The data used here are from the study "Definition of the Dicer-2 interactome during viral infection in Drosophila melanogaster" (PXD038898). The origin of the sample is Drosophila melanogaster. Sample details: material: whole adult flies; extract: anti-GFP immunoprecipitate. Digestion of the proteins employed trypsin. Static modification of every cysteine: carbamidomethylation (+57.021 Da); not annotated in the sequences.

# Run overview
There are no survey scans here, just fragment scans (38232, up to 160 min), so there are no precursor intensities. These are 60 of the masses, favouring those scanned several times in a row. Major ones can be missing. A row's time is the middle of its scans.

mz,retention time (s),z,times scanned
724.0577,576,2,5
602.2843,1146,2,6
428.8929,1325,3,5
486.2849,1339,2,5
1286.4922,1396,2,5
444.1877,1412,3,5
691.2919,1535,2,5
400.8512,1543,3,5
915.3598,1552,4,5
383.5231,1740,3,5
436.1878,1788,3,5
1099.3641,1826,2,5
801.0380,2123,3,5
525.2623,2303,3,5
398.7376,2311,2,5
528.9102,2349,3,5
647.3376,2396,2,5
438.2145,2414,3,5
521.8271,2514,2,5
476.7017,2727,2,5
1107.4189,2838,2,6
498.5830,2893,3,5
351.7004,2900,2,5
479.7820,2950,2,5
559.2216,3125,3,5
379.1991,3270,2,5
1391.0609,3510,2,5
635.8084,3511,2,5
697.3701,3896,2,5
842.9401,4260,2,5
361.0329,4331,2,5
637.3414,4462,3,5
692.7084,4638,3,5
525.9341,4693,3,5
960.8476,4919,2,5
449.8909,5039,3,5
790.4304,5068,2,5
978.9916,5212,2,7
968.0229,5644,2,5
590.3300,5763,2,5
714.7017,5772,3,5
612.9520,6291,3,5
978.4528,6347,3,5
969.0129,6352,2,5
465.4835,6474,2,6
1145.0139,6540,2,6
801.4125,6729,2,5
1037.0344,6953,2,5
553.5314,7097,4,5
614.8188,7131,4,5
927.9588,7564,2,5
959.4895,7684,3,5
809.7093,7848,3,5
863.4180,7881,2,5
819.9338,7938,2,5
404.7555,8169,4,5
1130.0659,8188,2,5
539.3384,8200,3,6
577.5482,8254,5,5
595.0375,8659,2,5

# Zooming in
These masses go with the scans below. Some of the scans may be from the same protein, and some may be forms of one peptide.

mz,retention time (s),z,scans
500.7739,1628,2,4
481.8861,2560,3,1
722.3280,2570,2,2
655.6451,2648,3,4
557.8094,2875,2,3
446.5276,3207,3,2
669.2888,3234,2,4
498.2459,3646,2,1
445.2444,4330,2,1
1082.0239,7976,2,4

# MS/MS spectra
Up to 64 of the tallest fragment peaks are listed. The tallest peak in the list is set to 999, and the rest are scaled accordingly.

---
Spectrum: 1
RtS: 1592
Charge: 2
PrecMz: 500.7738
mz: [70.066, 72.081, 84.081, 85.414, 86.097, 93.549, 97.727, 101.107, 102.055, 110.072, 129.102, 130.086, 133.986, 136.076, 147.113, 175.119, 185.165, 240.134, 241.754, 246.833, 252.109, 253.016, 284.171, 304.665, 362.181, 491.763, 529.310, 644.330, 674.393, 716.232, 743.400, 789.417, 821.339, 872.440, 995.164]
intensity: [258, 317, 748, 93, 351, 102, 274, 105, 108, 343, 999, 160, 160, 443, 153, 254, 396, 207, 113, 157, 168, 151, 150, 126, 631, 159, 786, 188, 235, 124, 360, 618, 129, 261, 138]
Peak identities:
175.119 y1 +R
529.310 y5
644.330 y6 +D
743.400 y7 +V
872.440 y8 +E
240.134 b2-H2O
101.107 a1
491.763 parent-H2O++
70.066 Imm-P
72.081 Imm-V
84.081 Imm-K-NH3
102.055 Imm-E
ID: KEVDPVTGR
Certainty: 0.99
Other contenders: none found
From: ADP-ribosylation factor-like protein 6-interacting protein 4 (CG18428-RA, C9QP01)

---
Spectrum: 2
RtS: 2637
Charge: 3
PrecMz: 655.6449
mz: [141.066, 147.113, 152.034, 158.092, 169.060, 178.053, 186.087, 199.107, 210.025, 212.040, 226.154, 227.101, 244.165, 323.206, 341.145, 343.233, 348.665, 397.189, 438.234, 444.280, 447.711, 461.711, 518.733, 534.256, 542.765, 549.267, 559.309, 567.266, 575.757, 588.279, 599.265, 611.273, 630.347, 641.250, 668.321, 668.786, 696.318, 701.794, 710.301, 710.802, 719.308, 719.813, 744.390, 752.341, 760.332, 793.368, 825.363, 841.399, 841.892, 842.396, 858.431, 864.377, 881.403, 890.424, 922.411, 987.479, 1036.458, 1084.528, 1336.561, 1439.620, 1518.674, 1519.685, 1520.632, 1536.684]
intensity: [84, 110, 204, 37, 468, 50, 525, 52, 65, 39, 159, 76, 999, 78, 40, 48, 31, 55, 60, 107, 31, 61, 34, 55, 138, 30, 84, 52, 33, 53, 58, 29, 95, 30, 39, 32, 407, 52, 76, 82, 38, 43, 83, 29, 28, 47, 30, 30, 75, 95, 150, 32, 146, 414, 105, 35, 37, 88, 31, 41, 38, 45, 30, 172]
Peak identities:
147.113 y1 +K
244.165 y2 +P
343.233 y3 +V
444.280 y4 +T
559.309 y5 +D
630.347 y6 +A
744.390 y7 +N
858.431 y8 +N
987.479 y9 +E
1084.528 y10 +P
542.765 y10++
793.368 y14++
841.892 y15++ +P
890.424 y16++ +P
186.087 b2 +GQ
881.403 b8
611.273 b11++ +PEN
226.154 y2-H2O
841.399 y8-NH3
534.256 y10-NH3++
1439.620 y13-H2O
169.060 b2-NH3
864.377 b8-NH3
158.092 a2
199.107 int. EP-CO
227.101 int. EP
323.206 int. PPK
341.145 int. PEN
438.234 int. PPKD
599.265 int. PKDEE
641.250 int. PENNAD
696.318 int. PPKDEE
842.396 y15++ isotope
ID: GQPPKDEEPENNADTVPK
Certainty: 0.99
Other contenders: none found
From: Casein kinase II subunit beta (CkIIbeta, P08182)

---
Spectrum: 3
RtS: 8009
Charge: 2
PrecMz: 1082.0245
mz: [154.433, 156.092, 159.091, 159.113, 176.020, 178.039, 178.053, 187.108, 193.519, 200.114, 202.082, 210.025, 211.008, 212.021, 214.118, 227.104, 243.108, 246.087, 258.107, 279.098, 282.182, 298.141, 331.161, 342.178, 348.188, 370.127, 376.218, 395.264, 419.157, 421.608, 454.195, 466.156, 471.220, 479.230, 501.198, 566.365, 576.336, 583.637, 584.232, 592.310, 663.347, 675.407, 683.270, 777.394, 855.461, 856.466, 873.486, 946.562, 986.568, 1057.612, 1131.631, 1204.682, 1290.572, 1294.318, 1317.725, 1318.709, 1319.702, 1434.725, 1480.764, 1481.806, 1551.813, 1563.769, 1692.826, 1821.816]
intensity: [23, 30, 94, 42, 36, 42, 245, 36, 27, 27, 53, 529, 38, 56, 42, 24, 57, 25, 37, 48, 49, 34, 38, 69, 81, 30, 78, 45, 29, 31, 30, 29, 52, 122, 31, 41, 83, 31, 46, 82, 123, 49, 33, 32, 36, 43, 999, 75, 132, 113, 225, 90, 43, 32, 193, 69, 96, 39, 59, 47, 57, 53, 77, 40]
Peak identities:
348.188 y3 +NSK
479.230 y4 +M
592.310 y5 +L
663.347 y6 +A
873.486 y8 +PI
986.568 y9 +I
1057.612 y10 +A
1204.682 y11 +F
1319.702 y12 +D
1434.725 y13 +D
1563.769 y14 +E
1692.826 y15 +E
214.118 b2 +VN
342.178 b3 +Q
471.220 b4 +E
331.161 y3-NH3
855.461 y8-H2O
856.466 y8-NH3
454.195 b4-NH3
202.082 int. NS
243.108 int. NQ
258.107 int. QE
282.182 int. AIP
395.264 int. AIPI
ID: VNQEEEDDFAIPIALMNSK
Certainty: 0.90
Other contenders: none found
From: ADP-ribosylation factor-like protein 6-interacting protein 4 (CG18428-RA, C9QP01)

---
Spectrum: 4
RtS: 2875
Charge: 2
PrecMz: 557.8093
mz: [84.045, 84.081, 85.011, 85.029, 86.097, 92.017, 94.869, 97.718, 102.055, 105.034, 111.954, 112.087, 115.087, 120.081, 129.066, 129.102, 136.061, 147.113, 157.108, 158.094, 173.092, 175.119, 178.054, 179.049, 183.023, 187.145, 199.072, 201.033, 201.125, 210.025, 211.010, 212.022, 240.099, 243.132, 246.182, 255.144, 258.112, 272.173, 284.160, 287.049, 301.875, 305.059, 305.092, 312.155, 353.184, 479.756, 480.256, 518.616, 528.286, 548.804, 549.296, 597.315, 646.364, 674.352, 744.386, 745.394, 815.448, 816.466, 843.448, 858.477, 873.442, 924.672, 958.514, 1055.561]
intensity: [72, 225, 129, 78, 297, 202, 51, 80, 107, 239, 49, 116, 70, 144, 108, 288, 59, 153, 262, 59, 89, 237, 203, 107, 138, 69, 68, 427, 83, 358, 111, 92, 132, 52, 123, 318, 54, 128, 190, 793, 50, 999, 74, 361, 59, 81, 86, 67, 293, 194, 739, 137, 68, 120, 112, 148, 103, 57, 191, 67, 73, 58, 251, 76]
Peak identities:
175.119 y1 +R
272.173 y2 +P
646.364 y5 +QFV
958.514 y8 +PTN
479.756 y8++
597.315 b5
744.386 b6 +F
843.448 b7 +V
157.108 y1-H2O
158.094 y1-NH3
255.144 y2-NH3
815.448 a7
548.804 parent-H2O++
549.296 parent-NH3++
84.045 Imm-Q-NH3
112.087 Imm-R-NH3
120.081 Imm-F
480.256 y8++ isotope
ID: RPTNQFVPR
Certainty: 0.99
Other contenders: none found
From: Casein kinase II subunit beta (CkIIbeta, P08182)

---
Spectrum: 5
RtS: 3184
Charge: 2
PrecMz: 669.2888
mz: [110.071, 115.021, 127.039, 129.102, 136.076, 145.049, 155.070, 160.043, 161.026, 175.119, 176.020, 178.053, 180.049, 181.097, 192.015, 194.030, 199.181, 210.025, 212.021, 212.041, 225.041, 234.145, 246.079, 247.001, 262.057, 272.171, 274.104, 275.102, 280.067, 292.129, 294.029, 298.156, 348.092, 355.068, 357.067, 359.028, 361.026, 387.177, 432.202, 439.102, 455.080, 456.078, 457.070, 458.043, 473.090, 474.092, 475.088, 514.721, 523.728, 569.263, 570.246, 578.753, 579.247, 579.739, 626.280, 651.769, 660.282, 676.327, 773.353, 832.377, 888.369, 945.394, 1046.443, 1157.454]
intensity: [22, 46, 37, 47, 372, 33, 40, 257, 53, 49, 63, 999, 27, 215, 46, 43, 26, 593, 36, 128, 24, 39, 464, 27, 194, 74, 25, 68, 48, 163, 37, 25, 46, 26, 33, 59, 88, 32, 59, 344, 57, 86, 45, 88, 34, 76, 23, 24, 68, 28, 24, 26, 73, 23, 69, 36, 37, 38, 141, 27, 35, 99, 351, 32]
Peak identities:
175.119 y1 +R
272.171 y2 +P
432.202 y3 +C
569.263 y4 +H
626.280 y5 +G
773.353 y6 +F
387.177 y6++
888.369 y7 +D
945.394 y8 +G
1046.443 y9 +T
523.728 y9++
292.129 b2 +YQ
514.721 y9-H2O++
578.753 y10-H2O++
579.247 y10-NH3++
275.102 b2-NH3
660.282 parent-H2O++
274.104 int. TGD
110.071 Imm-H
136.076 Imm-Y
ID: YQTGDFGHCPR
Certainty: 0.99
Other contenders: none found
From: Casein kinase II subunit beta (CkIIbeta, P08182)

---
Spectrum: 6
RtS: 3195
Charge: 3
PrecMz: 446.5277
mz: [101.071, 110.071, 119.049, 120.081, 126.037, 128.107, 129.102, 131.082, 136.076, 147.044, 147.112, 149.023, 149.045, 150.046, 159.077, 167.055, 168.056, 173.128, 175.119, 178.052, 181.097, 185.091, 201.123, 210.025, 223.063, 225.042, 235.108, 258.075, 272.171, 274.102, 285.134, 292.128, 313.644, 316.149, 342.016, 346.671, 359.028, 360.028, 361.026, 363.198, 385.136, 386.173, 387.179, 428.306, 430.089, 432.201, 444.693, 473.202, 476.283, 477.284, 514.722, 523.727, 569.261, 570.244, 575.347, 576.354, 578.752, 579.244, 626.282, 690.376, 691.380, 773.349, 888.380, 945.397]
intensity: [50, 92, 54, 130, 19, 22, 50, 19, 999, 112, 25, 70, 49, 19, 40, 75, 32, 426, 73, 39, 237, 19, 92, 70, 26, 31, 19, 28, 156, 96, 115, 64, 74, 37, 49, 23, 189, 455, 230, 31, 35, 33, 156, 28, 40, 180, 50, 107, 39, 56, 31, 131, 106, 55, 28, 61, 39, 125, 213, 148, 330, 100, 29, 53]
Same neutral mass as scan 5, at another charge and at about the same time. Recurring here: scan 5's y3, y4, y5, y6, y6++, y7, y8 and y9++.
Peak identities:
175.119 y1 +R
272.171 y2 +P
432.201 y3 +C
569.261 y4 +H
285.134 y4++
626.282 y5 +G
313.644 y5++
773.349 y6 +F
387.179 y6++
888.380 y7 +D
444.693 y7++
945.397 y8 +G
473.202 y8++
523.727 y9++ +T
292.128 b2 +YQ
514.722 y9-H2O++
578.752 y10-H2O++
579.244 y10-NH3++
131.082 int. TG-CO
159.077 int. TG
274.102 int. TGD
101.071 Imm-Q
110.071 Imm-H
120.081 Imm-F
136.076 Imm-Y
ID: YQTGDFGHCPR
Certainty: 0.99
Other contenders: none found
From: Casein kinase II subunit beta (CkIIbeta, P08182)
Probably co-isolated: TVDVLTSR/2 at m/z 445.75, with b2 201.123, b3 316.149, y3 363.198, y4 476.283, y5 575.347, y6 690.376

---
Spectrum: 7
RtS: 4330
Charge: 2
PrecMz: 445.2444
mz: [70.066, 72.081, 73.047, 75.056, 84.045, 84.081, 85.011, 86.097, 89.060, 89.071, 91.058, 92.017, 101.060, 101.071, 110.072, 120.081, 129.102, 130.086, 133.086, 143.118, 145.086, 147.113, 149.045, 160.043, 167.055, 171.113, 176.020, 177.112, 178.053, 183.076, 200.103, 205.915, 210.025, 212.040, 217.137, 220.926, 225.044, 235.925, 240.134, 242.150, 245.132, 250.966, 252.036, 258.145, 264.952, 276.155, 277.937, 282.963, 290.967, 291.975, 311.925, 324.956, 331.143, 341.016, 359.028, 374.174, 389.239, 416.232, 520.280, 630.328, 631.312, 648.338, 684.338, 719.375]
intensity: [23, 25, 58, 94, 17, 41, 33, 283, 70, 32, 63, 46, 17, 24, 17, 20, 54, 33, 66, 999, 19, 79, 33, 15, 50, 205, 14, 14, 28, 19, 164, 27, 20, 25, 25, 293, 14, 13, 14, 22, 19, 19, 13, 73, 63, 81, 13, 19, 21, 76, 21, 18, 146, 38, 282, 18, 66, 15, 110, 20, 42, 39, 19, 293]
Peak identities:
147.113 y1 +K
276.155 y2 +E
389.239 y3 +I
520.280 y4 +M
648.338 y5 +Q
719.375 y6 +A
171.113 b2 +GI
242.150 b3 +A
129.102 y1-H2O
130.086 y1-NH3
258.145 y2-H2O
630.328 y5-H2O
631.312 y5-NH3
143.118 a2
200.103 int. AQ
217.137 int. MI-CO
245.132 int. MI
331.143 int. AQM
374.174 int. MIE
84.045 Imm-E-H2O
84.081 Imm-K-NH3
86.097 Imm-L/I
101.071 Imm-Q
ID: GIAQMIEK
Certainty: 0.99
Other contenders: none found
From: Casein kinase II subunit beta (CkIIbeta, P08182)

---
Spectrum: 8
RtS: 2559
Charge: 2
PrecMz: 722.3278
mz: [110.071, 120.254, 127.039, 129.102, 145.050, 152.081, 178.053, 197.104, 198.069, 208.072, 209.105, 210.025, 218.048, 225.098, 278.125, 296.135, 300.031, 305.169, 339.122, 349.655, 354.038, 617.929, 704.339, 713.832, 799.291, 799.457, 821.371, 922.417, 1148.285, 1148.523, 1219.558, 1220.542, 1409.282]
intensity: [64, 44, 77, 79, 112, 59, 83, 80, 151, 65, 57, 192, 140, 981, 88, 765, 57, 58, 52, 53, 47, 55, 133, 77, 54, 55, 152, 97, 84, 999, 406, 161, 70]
Peak identities:
821.371 y6
922.417 y7 +T
1148.523 y9 +PE
1219.558 y10 +A
225.098 b2 +SH
296.135 b3 +A
278.125 b3-H2O
197.104 a2
209.105 int. HA
110.071 Imm-H
ID: SHAPETPEEYQR
Certainty: 0.90
Other contenders: none found
From: ADP-ribosylation factor-like protein 6-interacting protein 4 (CG18428-RA, C9QP01)

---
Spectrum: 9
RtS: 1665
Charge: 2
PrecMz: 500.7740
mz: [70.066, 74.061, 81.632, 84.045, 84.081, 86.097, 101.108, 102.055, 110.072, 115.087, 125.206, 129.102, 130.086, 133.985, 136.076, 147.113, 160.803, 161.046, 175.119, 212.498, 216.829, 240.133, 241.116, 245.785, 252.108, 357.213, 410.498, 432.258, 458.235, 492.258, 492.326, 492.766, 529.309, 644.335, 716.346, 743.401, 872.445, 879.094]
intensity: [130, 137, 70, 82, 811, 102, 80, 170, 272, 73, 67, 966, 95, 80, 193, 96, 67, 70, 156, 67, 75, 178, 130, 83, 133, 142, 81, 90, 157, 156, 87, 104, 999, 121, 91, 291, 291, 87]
The same precursor as scan 1. Recurring here: that scan's y1, y5, y6, y7 and y8.
Peak identities:
175.119 y1 +R
432.258 y4 +VTG
529.309 y5 +P
644.335 y6 +D
743.401 y7 +V
872.445 y8 +E
357.213 b3 +KEV
240.133 b2-H2O
241.116 b2-NH3
101.108 a1
492.258 parent-NH3++
70.066 Imm-P
74.061 Imm-T
84.045 Imm-E-H2O
84.081 Imm-K-NH3
102.055 Imm-E
ID: KEVDPVTGR
Certainty: 0.99
Other contenders: none found
From: ADP-ribosylation factor-like protein 6-interacting protein 4 (CG18428-RA, C9QP01)

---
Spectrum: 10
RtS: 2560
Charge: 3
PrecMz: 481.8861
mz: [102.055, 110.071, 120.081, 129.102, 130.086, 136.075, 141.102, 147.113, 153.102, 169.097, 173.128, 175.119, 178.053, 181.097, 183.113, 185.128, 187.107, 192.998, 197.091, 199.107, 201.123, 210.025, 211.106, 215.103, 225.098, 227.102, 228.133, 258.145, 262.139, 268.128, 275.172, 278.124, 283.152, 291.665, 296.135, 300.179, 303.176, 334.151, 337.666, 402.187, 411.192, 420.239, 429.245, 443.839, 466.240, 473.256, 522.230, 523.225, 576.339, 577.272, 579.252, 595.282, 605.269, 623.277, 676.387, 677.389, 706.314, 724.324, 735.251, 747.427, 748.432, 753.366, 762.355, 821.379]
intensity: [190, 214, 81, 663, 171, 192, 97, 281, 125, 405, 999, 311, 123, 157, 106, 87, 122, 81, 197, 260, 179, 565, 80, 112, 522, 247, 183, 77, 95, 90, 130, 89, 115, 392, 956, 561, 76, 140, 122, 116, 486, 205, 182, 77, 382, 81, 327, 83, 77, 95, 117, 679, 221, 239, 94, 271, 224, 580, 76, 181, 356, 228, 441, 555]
Same neutral mass as scan 8, at another charge and at about the same time. Recurring here: that scan's b2, b3 and y6.
Peak identities:
175.119 y1 +R
303.176 y2 +Q
466.240 y3 +Y
595.282 y4 +E
724.324 y5 +E
821.379 y6 +P
411.192 y6++
225.098 b2 +SH
296.135 b3 +A
522.230 b5 +PE
623.277 b6 +T
577.272 y4-H2O
706.314 y5-H2O
402.187 y6-H2O++
278.124 b3-H2O
605.269 b6-H2O
102.055 Imm-E
110.071 Imm-H
136.075 Imm-Y
ID: SHAPETPEEYQR
Certainty: 0.99
Other contenders: none found
From: ADP-ribosylation factor-like protein 6-interacting protein 4 (CG18428-RA, C9QP01)

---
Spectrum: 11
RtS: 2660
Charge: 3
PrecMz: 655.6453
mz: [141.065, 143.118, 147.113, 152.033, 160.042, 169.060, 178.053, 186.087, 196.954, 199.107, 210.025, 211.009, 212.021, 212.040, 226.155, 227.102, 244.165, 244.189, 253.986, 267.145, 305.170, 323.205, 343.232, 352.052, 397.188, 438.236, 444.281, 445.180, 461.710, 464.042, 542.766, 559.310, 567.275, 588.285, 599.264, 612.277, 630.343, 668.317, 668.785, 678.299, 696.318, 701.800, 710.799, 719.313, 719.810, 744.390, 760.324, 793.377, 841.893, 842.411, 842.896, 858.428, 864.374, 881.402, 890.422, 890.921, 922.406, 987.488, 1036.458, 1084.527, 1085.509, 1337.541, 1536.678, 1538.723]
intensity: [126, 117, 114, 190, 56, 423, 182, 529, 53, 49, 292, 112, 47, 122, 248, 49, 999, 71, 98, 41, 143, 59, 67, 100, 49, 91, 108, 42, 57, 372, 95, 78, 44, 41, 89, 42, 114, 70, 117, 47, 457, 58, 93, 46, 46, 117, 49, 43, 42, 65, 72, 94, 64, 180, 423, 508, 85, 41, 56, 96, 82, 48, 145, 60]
Same precursor as scan 2 and at about the same time. Recurring here: that scan's y7, y8, y9, y10, y10++, y14++, y15++ and y16++.
Peak identities:
147.113 y1 +K
244.165 y2 +P
343.232 y3 +V
444.281 y4 +T
559.310 y5 +D
630.343 y6 +A
744.390 y7 +N
858.428 y8 +N
987.488 y9 +E
1084.527 y10 +P
542.766 y10++
793.377 y14++
841.893 y15++ +P
890.422 y16++ +P
186.087 b2 +GQ
881.402 b8
226.155 y2-H2O
169.060 b2-NH3
864.374 b8-NH3
199.107 int. EP-CO
227.102 int. EP
323.205 int. PPK
438.236 int. PPKD
567.275 int. PPKDE
599.264 int. PKDEE
696.318 int. PPKDEE
890.921 y16++ isotope
ID: GQPPKDEEPENNADTVPK
Certainty: 0.99
Other contenders: none found
From: Casein kinase II subunit beta (CkIIbeta, P08182)

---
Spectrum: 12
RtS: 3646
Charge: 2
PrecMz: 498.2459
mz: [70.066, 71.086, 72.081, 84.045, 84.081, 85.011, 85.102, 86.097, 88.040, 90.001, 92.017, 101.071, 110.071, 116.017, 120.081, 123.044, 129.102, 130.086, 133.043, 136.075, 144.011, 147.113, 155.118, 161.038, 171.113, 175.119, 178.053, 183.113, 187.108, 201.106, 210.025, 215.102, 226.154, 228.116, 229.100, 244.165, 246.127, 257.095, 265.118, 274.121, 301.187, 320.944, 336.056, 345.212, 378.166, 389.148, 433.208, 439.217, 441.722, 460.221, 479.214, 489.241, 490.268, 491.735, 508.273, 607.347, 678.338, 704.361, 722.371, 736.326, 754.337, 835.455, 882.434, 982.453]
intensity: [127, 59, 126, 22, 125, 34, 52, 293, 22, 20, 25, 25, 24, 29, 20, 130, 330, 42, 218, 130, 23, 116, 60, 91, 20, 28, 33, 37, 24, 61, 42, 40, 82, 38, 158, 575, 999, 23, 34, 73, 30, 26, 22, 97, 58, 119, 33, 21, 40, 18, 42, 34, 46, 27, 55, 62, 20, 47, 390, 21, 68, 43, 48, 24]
Peak identities:
147.113 y1 +K
244.165 y2 +P
345.212 y3 +T
508.273 y4 +Y
607.347 y5 +V
722.371 y6 +D
835.455 y7 +I
274.121 b2 +CI
389.148 b3 +D
129.102 y1-H2O
130.086 y1-NH3
226.154 y2-H2O
490.268 y4-H2O
704.361 y6-H2O
133.043 a1
246.127 a2
489.241 parent-H2O++
187.108 int. DV-CO
215.102 int. DV
265.118 int. YT
378.166 int. DVY
479.214 int. DVYT
70.066 Imm-P
72.081 Imm-V
84.081 Imm-K-NH3
86.097 Imm-L/I
88.040 Imm-D
136.075 Imm-Y
ID: CIDVYTPK
Certainty: 0.99
Other contenders: none found
From: Casein kinase II subunit beta (CkIIbeta, P08182)

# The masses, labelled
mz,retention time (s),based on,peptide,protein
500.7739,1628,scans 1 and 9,KEVDPVTGR,ADP-ribosylation factor-like protein 6-interacting protein 4 (C9QP01)
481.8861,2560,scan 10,SHAPETPEEYQR,ADP-ribosylation factor-like protein 6-interacting protein 4 (C9QP01)
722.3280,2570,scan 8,SHAPETPEEYQR,ADP-ribosylation factor-like protein 6-interacting protein 4 (C9QP01)
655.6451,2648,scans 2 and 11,GQPPKDEEPENNADTVPK,CkIIbeta
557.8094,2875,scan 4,RPTNQFVPR,CkIIbeta
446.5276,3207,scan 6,YQTGDFGHCPR,CkIIbeta
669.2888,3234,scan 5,YQTGDFGHCPR,CkIIbeta
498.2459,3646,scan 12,CIDVYTPK,CkIIbeta
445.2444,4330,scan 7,GIAQMIEK,CkIIbeta
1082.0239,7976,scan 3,VNQEEEDDFAIPIALMNSK,ADP-ribosylation factor-like protein 6-interacting protein 4 (C9QP01)

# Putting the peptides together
- Scans 1, 3, 8, 9 and 10: 3 peptides of ADP-ribosylation factor-like protein 6-interacting protein 4 (CG18428-RA, C9QP01). These scans cover residues 60-90 and 97-105 of its 152 residues.
- Scans 2, 4, 5, 6, 7, 11 and 12: 5 peptides of Casein kinase II subunit beta (CkIIbeta, P08182). These scans cover residues 93-111, 140-147, 178-186 and 216-233 of its 235 residues.